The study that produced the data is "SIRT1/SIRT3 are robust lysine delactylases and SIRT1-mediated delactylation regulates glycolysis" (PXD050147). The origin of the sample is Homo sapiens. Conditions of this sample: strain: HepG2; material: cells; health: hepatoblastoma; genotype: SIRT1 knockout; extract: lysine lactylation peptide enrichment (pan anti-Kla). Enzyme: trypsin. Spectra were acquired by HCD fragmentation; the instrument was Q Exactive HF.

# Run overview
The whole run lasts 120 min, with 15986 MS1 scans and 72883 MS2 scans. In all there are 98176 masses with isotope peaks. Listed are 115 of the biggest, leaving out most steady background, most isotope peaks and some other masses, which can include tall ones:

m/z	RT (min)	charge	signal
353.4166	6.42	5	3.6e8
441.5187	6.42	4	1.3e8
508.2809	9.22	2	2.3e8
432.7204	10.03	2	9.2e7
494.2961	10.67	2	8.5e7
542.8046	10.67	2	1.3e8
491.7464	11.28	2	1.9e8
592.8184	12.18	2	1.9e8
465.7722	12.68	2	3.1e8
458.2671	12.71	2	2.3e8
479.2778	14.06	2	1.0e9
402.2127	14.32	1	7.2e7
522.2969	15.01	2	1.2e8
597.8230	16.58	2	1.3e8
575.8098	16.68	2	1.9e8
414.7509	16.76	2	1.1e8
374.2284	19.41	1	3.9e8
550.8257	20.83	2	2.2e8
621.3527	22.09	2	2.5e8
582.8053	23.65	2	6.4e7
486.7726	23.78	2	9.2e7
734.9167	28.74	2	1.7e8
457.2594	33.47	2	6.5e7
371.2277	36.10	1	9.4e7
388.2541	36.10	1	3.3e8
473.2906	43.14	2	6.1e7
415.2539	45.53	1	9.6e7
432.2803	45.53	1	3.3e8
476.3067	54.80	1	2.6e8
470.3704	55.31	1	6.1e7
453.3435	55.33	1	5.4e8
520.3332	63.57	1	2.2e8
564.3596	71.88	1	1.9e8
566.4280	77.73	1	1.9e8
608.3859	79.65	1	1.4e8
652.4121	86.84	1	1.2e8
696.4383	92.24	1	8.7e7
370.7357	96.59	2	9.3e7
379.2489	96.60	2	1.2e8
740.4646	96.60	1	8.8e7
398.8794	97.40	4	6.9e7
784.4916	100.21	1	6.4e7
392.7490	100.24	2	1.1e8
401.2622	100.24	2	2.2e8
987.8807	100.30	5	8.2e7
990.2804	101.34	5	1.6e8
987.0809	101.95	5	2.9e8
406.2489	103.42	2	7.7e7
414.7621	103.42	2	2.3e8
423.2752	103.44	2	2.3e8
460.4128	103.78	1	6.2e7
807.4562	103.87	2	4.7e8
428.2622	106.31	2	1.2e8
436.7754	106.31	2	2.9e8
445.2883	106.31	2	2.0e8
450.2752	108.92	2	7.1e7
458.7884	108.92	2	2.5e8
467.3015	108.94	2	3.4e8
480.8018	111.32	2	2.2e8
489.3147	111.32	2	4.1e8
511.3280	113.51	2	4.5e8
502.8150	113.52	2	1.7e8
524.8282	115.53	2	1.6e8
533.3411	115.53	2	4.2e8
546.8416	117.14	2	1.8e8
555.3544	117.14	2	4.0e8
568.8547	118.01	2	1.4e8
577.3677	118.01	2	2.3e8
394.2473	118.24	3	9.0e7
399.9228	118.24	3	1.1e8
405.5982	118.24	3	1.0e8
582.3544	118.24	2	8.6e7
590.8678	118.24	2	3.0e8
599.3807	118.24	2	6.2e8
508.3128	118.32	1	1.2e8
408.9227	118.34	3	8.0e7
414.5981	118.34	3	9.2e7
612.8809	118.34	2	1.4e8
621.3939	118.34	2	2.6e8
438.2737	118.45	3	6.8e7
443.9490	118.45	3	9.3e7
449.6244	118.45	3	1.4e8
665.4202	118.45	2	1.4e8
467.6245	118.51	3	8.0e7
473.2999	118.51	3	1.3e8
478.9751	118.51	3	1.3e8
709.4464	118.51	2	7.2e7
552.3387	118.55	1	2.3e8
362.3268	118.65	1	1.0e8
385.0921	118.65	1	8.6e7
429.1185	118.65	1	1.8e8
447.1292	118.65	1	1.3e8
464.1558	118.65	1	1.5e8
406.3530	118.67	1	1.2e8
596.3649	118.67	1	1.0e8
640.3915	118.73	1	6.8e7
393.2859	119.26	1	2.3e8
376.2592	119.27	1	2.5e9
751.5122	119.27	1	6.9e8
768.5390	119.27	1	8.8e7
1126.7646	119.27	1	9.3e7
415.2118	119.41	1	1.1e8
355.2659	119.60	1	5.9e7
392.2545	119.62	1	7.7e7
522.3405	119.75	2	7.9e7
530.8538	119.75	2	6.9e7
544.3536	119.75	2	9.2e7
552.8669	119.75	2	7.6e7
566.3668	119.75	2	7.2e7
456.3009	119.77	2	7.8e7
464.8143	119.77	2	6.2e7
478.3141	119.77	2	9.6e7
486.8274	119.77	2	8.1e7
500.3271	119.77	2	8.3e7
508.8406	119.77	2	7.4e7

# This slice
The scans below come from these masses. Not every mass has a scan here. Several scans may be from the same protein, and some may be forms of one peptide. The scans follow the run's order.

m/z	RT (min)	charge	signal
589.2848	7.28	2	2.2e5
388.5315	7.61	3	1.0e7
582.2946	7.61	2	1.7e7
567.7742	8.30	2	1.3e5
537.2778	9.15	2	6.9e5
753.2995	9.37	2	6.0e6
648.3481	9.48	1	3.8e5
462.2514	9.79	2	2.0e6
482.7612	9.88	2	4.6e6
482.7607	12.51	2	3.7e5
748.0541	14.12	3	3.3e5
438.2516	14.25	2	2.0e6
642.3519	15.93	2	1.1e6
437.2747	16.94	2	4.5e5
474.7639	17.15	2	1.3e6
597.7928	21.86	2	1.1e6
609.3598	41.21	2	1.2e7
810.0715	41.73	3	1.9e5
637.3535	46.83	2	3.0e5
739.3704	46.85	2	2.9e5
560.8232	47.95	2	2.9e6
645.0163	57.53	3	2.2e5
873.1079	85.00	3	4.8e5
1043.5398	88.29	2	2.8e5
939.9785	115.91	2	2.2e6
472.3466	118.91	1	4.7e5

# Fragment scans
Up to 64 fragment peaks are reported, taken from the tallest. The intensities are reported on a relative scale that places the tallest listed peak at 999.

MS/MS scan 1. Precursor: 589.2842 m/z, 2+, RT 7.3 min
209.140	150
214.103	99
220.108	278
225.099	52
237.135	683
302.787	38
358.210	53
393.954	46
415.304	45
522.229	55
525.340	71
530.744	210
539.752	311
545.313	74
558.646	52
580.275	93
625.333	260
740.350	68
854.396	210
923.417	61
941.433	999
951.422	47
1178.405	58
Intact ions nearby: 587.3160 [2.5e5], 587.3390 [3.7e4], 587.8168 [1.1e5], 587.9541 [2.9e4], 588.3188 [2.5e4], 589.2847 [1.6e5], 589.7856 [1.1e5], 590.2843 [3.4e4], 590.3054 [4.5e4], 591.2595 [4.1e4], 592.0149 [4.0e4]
Putative peptide: VHSNDSYK[+72.0211]R (strong)
Protein: WD repeat-containing protein 89 (WDR89, Q96FK6)
Peak annotations:
  941.43 y7
  237.14 b2
  539.75 y8++
  625.33 y4
  530.74 y8-H2O++
  854.40 y6
  209.14 a2
  580.28 parent-H2O++
  740.35 y5
  923.42 y7-H2O
  358.21 y2-NH3
  225.10 internal HS

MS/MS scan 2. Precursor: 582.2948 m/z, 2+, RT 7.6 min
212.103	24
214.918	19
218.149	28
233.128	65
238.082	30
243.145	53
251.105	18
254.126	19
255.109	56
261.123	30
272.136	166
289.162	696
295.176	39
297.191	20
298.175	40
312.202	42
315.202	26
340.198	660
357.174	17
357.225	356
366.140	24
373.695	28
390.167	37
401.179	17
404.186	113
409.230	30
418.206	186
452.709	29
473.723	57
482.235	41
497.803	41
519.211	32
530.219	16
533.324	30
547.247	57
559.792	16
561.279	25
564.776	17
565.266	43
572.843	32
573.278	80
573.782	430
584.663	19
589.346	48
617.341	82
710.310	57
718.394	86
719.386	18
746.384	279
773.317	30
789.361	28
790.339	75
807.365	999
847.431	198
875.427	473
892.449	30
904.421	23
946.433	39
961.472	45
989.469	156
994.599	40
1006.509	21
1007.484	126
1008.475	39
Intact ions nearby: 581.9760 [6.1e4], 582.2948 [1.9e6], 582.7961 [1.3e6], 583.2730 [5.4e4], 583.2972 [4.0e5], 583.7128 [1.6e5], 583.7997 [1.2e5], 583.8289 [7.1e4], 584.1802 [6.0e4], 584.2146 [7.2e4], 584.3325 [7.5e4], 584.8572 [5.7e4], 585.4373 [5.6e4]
Putative peptide: K[+72.0211]RPYEENR (moderate)
Protein: Heterogeneous nuclear ribonucleoprotein U-like protein 1 (HNRNPUL1, Q9BUJ2), if the peptide is right
Peak annotations:
  807.37 y6
  289.16 y2
  340.20 b2-NH3
  875.43 b6
  573.78 parent-NH3++
  357.23 b2
  746.38 b5
  847.43 a6
  418.21 y3
  272.14 y2-NH3
  989.47 b7
  404.19 y6++
  718.39 a5
  617.34 b4
  790.34 y6-NH3
  233.13 internal PY-CO
  473.72 y7-NH3++
  547.25 y4
  710.31 y5
  589.35 a4
  961.47 a7
  482.24 y7++
  946.43 y7-NH3
  390.17 internal PYE
  519.21 internal PYEE
  261.12 internal PY
  373.70 b5++
  401.18 y3-NH3
  530.22 y4-NH3

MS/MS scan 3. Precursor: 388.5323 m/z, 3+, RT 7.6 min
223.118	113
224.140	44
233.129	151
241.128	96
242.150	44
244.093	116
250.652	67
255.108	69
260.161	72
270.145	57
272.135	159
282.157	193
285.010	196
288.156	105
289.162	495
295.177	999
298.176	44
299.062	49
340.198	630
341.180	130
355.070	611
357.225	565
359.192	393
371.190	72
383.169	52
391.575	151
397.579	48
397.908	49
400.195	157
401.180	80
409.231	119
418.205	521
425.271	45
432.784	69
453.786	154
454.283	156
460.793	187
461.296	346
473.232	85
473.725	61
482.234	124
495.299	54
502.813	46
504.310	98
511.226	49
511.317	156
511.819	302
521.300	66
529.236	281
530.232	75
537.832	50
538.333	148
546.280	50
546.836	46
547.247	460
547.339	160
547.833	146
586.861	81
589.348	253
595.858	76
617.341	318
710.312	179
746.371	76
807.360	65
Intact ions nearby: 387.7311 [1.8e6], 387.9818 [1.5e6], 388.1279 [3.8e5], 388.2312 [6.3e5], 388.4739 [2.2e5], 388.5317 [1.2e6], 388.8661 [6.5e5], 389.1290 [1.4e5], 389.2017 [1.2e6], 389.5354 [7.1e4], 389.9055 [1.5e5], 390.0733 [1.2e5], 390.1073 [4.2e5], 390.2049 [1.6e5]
Putative peptide: K[+72.0211]RPYEENR (moderate)
Protein: Heterogeneous nuclear ribonucleoprotein U-like protein 1 (HNRNPUL1, Q9BUJ2), if the peptide is right
Peak annotations:
  340.20 b2-NH3
  357.23 b2
  418.21 y3
  289.16 y2
  547.25 y4
  617.34 b4
  529.24 y4-H2O
  589.35 a4
  710.31 y5
  272.14 y2-NH3
  400.20 y3-H2O
  454.28 b3
  482.23 y7++
  473.23 y7-H2O++
  401.18 y3-NH3
  807.36 y6
  473.73 y7-NH3++

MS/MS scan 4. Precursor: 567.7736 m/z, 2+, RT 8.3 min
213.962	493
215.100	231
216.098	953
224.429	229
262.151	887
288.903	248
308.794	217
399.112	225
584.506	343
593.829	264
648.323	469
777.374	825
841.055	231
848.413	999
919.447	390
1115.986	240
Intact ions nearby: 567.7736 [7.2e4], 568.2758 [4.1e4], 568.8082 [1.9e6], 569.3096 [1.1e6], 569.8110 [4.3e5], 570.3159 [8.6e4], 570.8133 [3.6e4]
Putative peptide: SGAAAEK[+72.0211]ADSR (strong)
Protein: WD repeat-containing protein 76 (WDR76, Q9H967)
Peak annotations:
  848.41 y7
  216.10 b3
  262.15 y2
  777.37 y6
  919.45 y8

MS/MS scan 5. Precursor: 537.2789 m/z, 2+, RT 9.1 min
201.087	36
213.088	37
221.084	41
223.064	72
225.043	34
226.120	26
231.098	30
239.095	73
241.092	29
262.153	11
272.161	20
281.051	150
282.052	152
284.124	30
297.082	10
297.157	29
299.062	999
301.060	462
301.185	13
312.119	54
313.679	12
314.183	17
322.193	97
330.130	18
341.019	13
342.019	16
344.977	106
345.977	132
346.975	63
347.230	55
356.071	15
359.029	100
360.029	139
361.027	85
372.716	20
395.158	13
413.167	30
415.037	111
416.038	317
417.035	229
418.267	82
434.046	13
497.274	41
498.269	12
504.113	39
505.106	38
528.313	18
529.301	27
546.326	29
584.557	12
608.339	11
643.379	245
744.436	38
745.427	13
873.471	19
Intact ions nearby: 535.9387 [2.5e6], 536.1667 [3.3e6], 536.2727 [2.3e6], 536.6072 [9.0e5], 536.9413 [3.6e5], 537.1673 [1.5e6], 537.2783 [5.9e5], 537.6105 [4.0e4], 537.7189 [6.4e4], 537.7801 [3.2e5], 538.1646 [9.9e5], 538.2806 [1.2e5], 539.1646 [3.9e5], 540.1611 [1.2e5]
Putative peptide: EAETPQAK[+72.0211]K (moderate)
Protein: Nucleolar and coiled-body phosphoprotein 1 (NOLC1, Q14978), if the peptide is right
Peak annotations:
  643.38 y5
  322.19 y5++
  418.27 y3
  347.23 y2
  312.12 b3-H2O
  201.09 b2
  413.17 b4-H2O
  546.33 y4
  529.30 y4-NH3
  372.72 y6++
  873.47 y7
  330.13 b3
  528.31 y4-H2O
  313.68 y5-NH3++

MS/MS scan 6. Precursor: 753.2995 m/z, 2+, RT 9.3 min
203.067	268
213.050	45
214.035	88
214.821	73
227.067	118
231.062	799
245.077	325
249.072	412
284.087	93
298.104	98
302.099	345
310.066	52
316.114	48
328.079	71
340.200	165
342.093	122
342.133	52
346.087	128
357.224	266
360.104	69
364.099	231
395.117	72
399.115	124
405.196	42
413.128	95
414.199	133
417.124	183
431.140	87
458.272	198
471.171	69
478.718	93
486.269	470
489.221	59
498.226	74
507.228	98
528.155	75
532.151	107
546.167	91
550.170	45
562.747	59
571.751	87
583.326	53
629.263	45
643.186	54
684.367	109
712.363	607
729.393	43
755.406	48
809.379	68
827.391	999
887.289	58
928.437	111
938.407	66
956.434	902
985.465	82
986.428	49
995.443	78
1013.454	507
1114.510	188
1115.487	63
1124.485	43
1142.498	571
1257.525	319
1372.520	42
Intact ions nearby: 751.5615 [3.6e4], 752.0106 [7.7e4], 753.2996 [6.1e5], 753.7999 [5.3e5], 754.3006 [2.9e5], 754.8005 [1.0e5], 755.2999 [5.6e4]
Putative peptide: K[+72.0211]REPEDEGEDDD (moderate)
Protein: Acidic leucine-rich nuclear phosphoprotein 32 family member A (ANP32A, P39687), if the peptide is right
Peak annotations:
  827.39 b6
  956.43 b7
  231.06 y2-H2O
  712.36 b5
  1142.50 b9
  1013.45 b8
  486.27 b3
  249.07 y2
  302.10 internal DEG
  245.08 internal ED
  1257.53 b10
  357.22 b2
  364.10 y3
  458.27 a3
  1114.51 a9
  417.12 internal GEDD
  340.20 b2-NH3
  414.20 b6++
  346.09 y3-H2O
  342.09 internal EDD-H2O
  227.07 internal ED-H2O
  928.44 a7
  684.37 a5
  532.15 y5-H2O
  507.23 b8++
  298.10 internal EGE-H2O
  478.72 b7++
  284.09 internal DEG-H2O
  571.75 b9++
  431.14 internal EDEG
  985.47 a8
  995.44 b8-H2O
  498.23 b8-H2O++
  471.17 internal EPED
  360.10 internal EDD
  809.38 b6-H2O
  562.75 b9-H2O++
  583.33 b4
  316.11 internal EGE
  629.26 b10++
  1124.49 b9-H2O
  405.20 b6-H2O++

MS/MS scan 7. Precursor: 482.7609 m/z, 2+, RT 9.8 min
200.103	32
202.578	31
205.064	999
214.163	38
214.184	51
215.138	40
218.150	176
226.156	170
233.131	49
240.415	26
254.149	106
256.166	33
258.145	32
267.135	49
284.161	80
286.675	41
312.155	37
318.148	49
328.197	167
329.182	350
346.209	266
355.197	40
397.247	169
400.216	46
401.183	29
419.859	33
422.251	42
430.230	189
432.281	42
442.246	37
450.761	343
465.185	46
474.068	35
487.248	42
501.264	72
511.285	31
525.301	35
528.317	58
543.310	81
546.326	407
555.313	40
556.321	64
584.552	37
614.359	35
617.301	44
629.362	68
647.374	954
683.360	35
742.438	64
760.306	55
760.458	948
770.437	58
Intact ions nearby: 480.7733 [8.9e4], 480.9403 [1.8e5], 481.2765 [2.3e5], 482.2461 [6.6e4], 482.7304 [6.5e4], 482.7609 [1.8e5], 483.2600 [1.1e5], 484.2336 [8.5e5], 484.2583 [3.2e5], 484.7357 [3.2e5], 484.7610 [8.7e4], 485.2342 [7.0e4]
Putative peptide: GM[+15.9949]ITK[+72.0211]QAK (strong)
Protein: Serine/threonine-protein phosphatase PP1-gamma catalytic subunit (PPP1CC, P36873)
Peak annotations:
  205.06 b2
  647.37 y5
  760.46 y6
  546.33 y4
  329.18 y3-NH3
  450.76 parent-CH4SO++
  346.21 y3
  430.23 internal TK[+72.0211]Q
  218.15 y2
  328.20 y3-H2O
  254.15 b3-CH4SO
  501.26 internal TK[+72.0211]QA
  629.36 y5-H2O
  528.32 y4-H2O
  318.15 b3
  355.20 b4-CH4SO
  555.31 b5-CH4SO
  215.14 internal IT
  200.10 internal QA
  401.18 b4-H2O

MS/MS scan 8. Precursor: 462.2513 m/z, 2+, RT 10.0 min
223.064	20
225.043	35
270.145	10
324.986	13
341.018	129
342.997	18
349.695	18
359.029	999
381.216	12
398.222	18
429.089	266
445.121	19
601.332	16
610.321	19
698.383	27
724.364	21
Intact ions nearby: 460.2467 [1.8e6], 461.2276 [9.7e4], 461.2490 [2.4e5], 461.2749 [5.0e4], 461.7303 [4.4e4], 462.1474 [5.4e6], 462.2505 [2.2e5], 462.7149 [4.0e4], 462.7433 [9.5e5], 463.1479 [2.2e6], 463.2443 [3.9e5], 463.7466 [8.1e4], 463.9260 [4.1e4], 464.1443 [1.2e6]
Putative peptide: AGPPPEK[+72.0211]R (very weak)
Protein: Heterogeneous nuclear ribonucleoprotein U-like protein 1 (HNRNPUL1, Q9BUJ2), if the peptide is right
Peak annotations:
  698.38 y5
  398.22 y6++
  349.70 y5++
  601.33 y4

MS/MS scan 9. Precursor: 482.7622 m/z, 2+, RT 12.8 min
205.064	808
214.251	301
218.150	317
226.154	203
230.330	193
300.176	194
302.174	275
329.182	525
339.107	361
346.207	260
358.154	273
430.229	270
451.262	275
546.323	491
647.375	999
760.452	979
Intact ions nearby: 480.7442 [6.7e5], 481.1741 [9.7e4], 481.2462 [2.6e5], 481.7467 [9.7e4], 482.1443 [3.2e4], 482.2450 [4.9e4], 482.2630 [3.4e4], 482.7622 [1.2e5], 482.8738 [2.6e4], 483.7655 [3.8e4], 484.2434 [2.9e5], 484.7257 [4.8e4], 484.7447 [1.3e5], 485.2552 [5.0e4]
Same precursor as scan 7, but 3 min later. Shared peaks include that scan's b2, y2, y3, y4, y5 and y6.
Putative peptide: GM[+15.9949]ITK[+72.0211]QAK (strong)
Protein: Serine/threonine-protein phosphatase PP1-gamma catalytic subunit (PPP1CC, P36873)
Peak annotations:
  647.38 y5
  760.45 y6
  205.06 b2
  329.18 y3-NH3
  546.32 y4
  218.15 y2
  430.23 internal TK[+72.0211]Q
  346.21 y3

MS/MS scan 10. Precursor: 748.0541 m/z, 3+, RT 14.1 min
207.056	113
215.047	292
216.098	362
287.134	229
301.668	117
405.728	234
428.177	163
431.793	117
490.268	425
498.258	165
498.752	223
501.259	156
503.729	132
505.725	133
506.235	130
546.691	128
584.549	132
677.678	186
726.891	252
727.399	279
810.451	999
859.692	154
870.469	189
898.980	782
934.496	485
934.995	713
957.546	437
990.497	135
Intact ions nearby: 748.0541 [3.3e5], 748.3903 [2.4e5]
Putative peptide: SASQAGSK[+72.0211]SQAVEKPPSEKPR picked at isotope +1 (very weak)
Protein: Centromere protein V (CENPV, Q7Z7K6), if the peptide is right
Peak annotations:
  810.45 y7
  898.98 y16++
  935.00 y17++ isotope
  934.50 y17++
  216.10 internal AGS
  727.40 y13++ isotope
  726.89 y13++
  405.73 y7++
  287.13 internal ASQ
  870.47 y15++
  428.18 b5-NH3

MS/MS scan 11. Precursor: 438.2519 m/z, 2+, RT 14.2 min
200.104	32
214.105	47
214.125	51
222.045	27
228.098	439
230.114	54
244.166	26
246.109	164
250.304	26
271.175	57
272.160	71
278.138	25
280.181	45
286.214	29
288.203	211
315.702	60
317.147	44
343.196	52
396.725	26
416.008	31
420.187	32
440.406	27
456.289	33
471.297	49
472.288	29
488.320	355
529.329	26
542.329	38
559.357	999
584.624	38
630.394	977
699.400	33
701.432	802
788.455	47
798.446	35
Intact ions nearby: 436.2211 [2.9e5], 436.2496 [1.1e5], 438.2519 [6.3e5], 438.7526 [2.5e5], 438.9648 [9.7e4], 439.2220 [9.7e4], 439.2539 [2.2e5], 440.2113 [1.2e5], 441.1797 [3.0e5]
Putative peptide: SSAAAK[+72.0211]LR (moderate)
Protein: Centromere protein V (CENPV, Q7Z7K6), if the peptide is right
Peak annotations:
  559.36 y4
  630.39 y5
  701.43 y6
  228.10 b3-H2O
  488.32 y3
  288.20 y2
  246.11 b3
  272.16 internal AK[+72.0211]
  315.70 y5++
  271.18 y2-NH3
  230.11 internal SAA
  343.20 internal AAK[+72.0211]
  471.30 y3-NH3
  788.46 y7
  280.18 y4++
  317.15 b4
  542.33 y4-NH3
  244.17 internal AK[+72.0211]-CO

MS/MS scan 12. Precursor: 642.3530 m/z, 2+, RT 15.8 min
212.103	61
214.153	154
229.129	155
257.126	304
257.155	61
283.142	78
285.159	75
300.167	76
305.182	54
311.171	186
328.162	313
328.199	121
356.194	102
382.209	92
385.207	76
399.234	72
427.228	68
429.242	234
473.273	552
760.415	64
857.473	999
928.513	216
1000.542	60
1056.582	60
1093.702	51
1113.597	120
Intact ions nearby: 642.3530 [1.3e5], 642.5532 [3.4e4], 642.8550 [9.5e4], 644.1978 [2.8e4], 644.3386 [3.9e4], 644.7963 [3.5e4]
Putative peptide: VAGGAAPSK[+72.0211]PASAK (moderate)
Protein: Nucleolar and coiled-body phosphoprotein 1 (NOLC1, Q14978), if the peptide is right
Peak annotations:
  857.47 y8
  473.27 y5
  257.13 internal AGGA
  429.24 y8++
  928.51 y9
  328.20 a5
  1113.60 y12
  356.19 b5
  385.21 internal PSK[+72.0211]
  285.16 b4
  399.23 a6
  427.23 b6
  760.42 y7
  1056.58 y11
  305.18 y3

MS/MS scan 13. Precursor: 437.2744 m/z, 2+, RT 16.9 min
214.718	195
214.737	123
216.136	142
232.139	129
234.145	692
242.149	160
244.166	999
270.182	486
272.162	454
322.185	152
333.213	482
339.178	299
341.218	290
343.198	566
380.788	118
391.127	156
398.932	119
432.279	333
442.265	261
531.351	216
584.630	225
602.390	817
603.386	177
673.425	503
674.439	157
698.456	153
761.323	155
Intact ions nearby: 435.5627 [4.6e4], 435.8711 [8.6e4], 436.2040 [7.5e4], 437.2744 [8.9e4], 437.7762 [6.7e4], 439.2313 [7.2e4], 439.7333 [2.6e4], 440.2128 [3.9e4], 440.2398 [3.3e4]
Putative peptide: K[+72.0211]AAVVVSK (moderate)
Protein: Nucleolar and coiled-body phosphoprotein 1 (NOLC1, Q14978), if the peptide is right
Peak annotations:
  244.17 a2
  602.39 y6
  234.15 y2
  343.20 b3
  673.43 y7
  270.18 internal AVV
  333.21 y3
  272.16 b2
  432.28 y4
  341.22 internal AAVV
  442.27 b4
  531.35 y5
  242.15 internal AAV
  216.14 y2-H2O

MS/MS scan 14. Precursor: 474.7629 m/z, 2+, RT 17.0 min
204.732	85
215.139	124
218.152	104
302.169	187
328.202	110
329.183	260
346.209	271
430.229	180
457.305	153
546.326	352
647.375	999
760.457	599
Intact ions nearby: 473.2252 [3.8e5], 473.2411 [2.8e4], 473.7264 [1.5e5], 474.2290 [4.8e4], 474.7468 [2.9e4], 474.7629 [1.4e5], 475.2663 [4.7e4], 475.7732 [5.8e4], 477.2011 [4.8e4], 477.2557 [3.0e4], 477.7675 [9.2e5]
Relative to scan 7, this peptide measures about 16.00 Da lighter. The peaks in common include that scan's y2, y3, y4, y5 and y6.
Putative peptide: GMITK[+72.0211]QAK (strong)
Protein: Serine/threonine-protein phosphatase PP1-gamma catalytic subunit (PPP1CC, P36873)
Peak annotations:
  647.38 y5
  760.46 y6
  546.33 y4
  346.21 y3
  329.18 y3-NH3
  302.17 internal TK[+72.0211]
  430.23 internal TK[+72.0211]Q
  215.14 internal IT
  328.20 y3-H2O
  218.15 y2

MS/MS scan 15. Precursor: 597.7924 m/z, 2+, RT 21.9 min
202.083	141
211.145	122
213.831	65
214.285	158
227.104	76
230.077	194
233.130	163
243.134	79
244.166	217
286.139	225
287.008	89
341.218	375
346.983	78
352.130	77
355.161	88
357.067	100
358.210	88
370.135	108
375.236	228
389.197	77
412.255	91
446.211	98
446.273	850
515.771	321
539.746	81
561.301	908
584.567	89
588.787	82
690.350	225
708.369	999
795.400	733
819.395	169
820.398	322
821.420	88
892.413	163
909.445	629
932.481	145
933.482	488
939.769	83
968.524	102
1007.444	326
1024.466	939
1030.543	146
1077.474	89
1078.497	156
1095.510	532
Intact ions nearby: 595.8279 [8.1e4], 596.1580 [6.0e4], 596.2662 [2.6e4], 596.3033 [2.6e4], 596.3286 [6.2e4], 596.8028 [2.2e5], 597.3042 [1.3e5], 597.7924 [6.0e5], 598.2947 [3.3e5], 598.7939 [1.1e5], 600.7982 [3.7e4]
Putative peptide: VADNSFDAK[+72.0211]R (moderate)
Protein: Nucleolar and coiled-body phosphoprotein 1 (NOLC1, Q14978), if the peptide is right
Peak annotations:
  708.37 y5
  1024.47 y8
  561.30 y4
  446.27 y3
  795.40 y6
  909.45 y7
  1095.51 y9
  1007.44 y8-NH3
  375.24 y2
  286.14 b3
  230.08 internal DN
  892.41 y7-NH3
  202.08 internal NS
  358.21 y2-NH3
  588.79 parent-H2O++
  539.75 y9-NH3++
  389.20 y6-H2O++

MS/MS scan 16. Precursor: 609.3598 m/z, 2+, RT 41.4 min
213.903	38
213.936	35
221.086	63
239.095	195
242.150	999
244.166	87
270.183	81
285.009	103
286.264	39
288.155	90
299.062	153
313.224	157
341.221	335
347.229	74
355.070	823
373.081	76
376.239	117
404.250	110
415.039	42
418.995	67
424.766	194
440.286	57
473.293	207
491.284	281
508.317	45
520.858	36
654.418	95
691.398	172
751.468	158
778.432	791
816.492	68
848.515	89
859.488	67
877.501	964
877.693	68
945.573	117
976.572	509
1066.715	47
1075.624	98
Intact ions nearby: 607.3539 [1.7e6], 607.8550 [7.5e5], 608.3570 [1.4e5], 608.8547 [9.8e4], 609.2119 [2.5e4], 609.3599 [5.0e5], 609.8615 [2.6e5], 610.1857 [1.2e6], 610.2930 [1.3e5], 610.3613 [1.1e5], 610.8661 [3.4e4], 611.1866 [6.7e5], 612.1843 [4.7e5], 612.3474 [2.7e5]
Putative peptide: AAVVVSK[+72.0211]SGSLK (moderate)
Protein: Nucleolar and coiled-body phosphoprotein 1 (NOLC1, Q14978), if the peptide is right
Peak annotations:
  242.15 b3
  877.50 y8
  778.43 y7
  976.57 y9
  341.22 b4
  491.28 y5
  691.40 y6
  313.22 a4
  404.25 y4
  288.16 internal SK[+72.0211]
  270.18 internal AVV
  347.23 y3
  859.49 y8-H2O
  440.29 b5

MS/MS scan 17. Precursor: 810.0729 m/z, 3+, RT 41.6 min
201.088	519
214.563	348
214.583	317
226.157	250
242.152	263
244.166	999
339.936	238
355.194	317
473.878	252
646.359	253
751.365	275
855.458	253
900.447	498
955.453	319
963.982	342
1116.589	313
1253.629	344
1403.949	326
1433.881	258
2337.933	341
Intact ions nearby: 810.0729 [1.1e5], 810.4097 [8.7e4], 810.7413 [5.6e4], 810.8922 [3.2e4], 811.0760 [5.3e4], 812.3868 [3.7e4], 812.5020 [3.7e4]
Putative peptide: AESTLQNSSSAVHTESNK[+72.0211]LQPK (very weak)
Protein: WD repeat-containing protein 76 (WDR76, Q9H967), if the peptide is right
Peak annotations:
  244.17 y2
  201.09 b2
  963.98 y17++
  1116.59 y9
  242.15 internal LQ
  226.16 y2-H2O

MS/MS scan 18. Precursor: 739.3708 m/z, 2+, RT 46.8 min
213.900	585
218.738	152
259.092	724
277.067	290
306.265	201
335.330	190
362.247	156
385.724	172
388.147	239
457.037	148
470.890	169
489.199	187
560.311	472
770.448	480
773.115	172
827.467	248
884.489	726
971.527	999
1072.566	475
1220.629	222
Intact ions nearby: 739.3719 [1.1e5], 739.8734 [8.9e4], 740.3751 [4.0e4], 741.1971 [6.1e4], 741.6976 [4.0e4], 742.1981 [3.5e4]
Putative peptide: EEFTSGGPLGQK[+72.0211]R (strong)
Protein: Platelet-activating factor acetylhydrolase IB subunit beta (PAFAH1B1, P43034)
Peak annotations:
  971.53 y9
  884.49 y8
  259.09 b2
  770.45 y6
  1072.57 y10
  560.31 y4
  827.47 y7
  388.15 b3-H2O
  489.20 b4-H2O
  385.72 y6++

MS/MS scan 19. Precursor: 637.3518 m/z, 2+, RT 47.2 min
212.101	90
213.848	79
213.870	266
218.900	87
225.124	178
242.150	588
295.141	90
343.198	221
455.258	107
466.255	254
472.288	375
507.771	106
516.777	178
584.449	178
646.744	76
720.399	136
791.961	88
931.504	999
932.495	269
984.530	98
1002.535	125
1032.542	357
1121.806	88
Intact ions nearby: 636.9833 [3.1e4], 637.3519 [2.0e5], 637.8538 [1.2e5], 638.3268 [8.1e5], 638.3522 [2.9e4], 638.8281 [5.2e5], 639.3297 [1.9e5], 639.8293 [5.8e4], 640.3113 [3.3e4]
Putative peptide: LQTPNTFPK[+72.0211]R (weak)
Protein: Nucleolar and coiled-body phosphoprotein 1 (NOLC1, Q14978), if the peptide is right
Peak annotations:
  931.50 y7
  242.15 b2
  472.29 y3
  1032.54 y8
  466.26 y7++
  343.20 b3
  225.12 b2-NH3
  516.78 y8++
  720.40 y5
  455.26 y3-NH3
  507.77 y8-H2O++
  212.10 internal PN

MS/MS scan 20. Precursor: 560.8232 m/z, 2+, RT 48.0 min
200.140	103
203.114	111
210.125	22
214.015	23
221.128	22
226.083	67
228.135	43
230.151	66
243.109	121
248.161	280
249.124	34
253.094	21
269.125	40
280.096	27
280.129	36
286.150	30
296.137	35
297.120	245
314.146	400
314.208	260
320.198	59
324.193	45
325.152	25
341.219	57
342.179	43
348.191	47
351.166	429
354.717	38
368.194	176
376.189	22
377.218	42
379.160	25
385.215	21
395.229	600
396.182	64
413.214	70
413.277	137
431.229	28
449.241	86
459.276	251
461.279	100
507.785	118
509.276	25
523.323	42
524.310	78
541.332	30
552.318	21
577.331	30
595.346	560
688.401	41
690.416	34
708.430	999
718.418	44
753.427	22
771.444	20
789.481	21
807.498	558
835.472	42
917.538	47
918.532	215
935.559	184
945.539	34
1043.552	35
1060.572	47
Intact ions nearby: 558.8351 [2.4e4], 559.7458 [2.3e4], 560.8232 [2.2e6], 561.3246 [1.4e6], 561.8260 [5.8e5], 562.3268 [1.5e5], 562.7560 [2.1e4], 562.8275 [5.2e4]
Putative peptide: ANQVLK[+72.0211]FTK (moderate)
Protein: Nucleolar and coiled-body phosphoprotein 1 (NOLC1, Q14978), if the peptide is right
Peak annotations:
  708.43 y5
  395.23 y3
  595.35 y4
  807.50 y6
  314.15 b3
  248.16 y2
  314.21 internal LK[+72.0211]
  459.28 y7-H2O++
  297.12 b3-NH3
  918.53 y7-NH3
  935.56 y7
  413.28 internal VLK[+72.0211]
  243.11 internal NQ
  200.14 internal QV-CO
  461.28 internal LK[+72.0211]F
  449.24 internal K[+72.0211]FT
  413.21 b4
  230.15 y2-H2O
  320.20 internal K[+72.0211]F-CO
  341.22 internal QVL
  917.54 y7-H2O
  348.19 internal K[+72.0211]F
  342.18 internal NQV
  228.14 internal QV
  377.22 y3-H2O
  354.72 y5++
  296.14 b3-H2O
  690.42 y5-H2O
  249.12 internal FT
  286.15 a3
  577.33 y4-H2O
  541.33 internal QVLK[+72.0211]
  431.23 internal K[+72.0211]FT-H2O
  509.28 b5-NH3
  221.13 internal FT-CO
  789.48 y6-H2O

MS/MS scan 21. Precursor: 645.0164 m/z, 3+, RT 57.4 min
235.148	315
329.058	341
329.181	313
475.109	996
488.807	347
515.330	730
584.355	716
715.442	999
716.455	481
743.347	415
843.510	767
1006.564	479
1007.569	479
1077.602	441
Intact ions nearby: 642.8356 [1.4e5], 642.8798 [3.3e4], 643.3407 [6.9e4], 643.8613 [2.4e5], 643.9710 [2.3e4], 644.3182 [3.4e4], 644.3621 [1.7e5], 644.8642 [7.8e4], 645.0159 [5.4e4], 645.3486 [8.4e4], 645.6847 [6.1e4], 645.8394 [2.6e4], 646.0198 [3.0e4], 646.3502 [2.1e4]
Putative peptide: ISHQNYIAYQK[+72.0211]QVIR (weak)
Protein: Ubiquitin carboxyl-terminal hydrolase 48 (USP48, Q86UV5), if the peptide is right
Peak annotations:
  715.44 y5
  843.51 y6
  515.33 y4
  1006.56 y7
  1007.57 y7 isotope
  1077.60 y8
  743.35 b6
  329.18 internal QK[+72.0211]

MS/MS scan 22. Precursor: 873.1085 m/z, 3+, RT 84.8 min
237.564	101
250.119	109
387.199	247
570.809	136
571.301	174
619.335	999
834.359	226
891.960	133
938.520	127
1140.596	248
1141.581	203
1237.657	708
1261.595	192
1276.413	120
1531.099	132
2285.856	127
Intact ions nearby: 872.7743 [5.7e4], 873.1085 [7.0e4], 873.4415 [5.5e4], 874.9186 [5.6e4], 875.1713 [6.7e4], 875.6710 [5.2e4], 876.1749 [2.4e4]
Putative peptide: TEM[+15.9949]K[+72.0211]QGAPTSFLPPEASQLKPDR picked at isotope +1 (weak)
Protein: Heterogeneous nuclear ribonucleoprotein U-like protein 1 (HNRNPUL1, Q9BUJ2), if the peptide is right
Peak annotations:
  619.34 y11++
  1237.66 y11
  1140.60 y10
  387.20 y3
  834.36 b7
  570.81 y10++
  891.96 y16++

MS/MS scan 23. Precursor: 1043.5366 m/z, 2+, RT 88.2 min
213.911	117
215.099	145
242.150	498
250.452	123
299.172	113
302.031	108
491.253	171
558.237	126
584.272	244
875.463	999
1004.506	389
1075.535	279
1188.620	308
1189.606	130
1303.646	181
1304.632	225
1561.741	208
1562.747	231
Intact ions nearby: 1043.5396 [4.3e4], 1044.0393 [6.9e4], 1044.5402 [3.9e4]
Putative peptide: LQLGIEEDLAEPSK[+72.0211]SQTR (weak)
Protein: Ubiquitin carboxyl-terminal hydrolase 48 (USP48, Q86UV5), if the peptide is right
Peak annotations:
  875.46 y7
  242.15 b2
  1004.51 y8
  1188.62 y10
  1075.54 y9
  1562.75 y13 isotope
  1561.74 y13
  1303.65 y11
  491.25 y4
  299.17 internal QLG

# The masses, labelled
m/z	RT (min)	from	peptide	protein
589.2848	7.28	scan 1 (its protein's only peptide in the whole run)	VHSNDSYK[+72.0211]R	WDR89 (rests on one peptide)
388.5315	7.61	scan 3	K[+72.0211]RPYEENR (uncertain)	HNRNPUL1, if the peptide is right
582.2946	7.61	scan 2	K[+72.0211]RPYEENR (uncertain)	HNRNPUL1, if the peptide is right
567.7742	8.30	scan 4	SGAAAEK[+72.0211]ADSR	WDR76
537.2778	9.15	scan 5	EAETPQAK[+72.0211]K (uncertain)	NOLC1, if the peptide is right
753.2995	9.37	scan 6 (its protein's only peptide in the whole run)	K[+72.0211]REPEDEGEDDD (uncertain)	ANP32A, if the peptide is right (rests on one peptide)
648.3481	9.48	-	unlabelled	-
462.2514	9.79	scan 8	AGPPPEK[+72.0211]R (only a guess)	HNRNPUL1, if the peptide is right
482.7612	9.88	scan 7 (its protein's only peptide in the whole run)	GM[+15.9949]ITK[+72.0211]QAK	PPP1CC (rests on one peptide)
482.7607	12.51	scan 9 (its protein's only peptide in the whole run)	GM[+15.9949]ITK[+72.0211]QAK	PPP1CC (rests on one peptide)
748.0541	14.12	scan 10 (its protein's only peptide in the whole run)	SASQAGSK[+72.0211]SQAVEKPPSEKPR picked at isotope +1 (only a guess)	CENPV, if the peptide is right (rests on one peptide)
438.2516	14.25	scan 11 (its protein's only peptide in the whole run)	SSAAAK[+72.0211]LR (uncertain)	CENPV, if the peptide is right (rests on one peptide)
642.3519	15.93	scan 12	VAGGAAPSK[+72.0211]PASAK (uncertain)	NOLC1, if the peptide is right
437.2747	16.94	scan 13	K[+72.0211]AAVVVSK (uncertain)	NOLC1, if the peptide is right
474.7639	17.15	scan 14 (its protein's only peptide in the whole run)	GMITK[+72.0211]QAK	PPP1CC (rests on one peptide)
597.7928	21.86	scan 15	VADNSFDAK[+72.0211]R (uncertain)	NOLC1, if the peptide is right
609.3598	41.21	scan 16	AAVVVSK[+72.0211]SGSLK (uncertain)	NOLC1, if the peptide is right
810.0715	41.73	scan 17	AESTLQNSSSAVHTESNK[+72.0211]LQPK (only a guess)	WDR76, if the peptide is right
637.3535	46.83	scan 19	LQTPNTFPK[+72.0211]R (only a guess)	NOLC1, if the peptide is right
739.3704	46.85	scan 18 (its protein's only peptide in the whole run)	EEFTSGGPLGQK[+72.0211]R	PAFAH1B1 (rests on one peptide)
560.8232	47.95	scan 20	ANQVLK[+72.0211]FTK (uncertain)	NOLC1, if the peptide is right
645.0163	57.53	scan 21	ISHQNYIAYQK[+72.0211]QVIR (only a guess)	USP48, if the peptide is right
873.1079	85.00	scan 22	TEM[+15.9949]K[+72.0211]QGAPTSFLPPEASQLKPDR picked at isotope +1 (only a guess)	HNRNPUL1, if the peptide is right
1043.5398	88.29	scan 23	LQLGIEEDLAEPSK[+72.0211]SQTR (only a guess)	USP48, if the peptide is right
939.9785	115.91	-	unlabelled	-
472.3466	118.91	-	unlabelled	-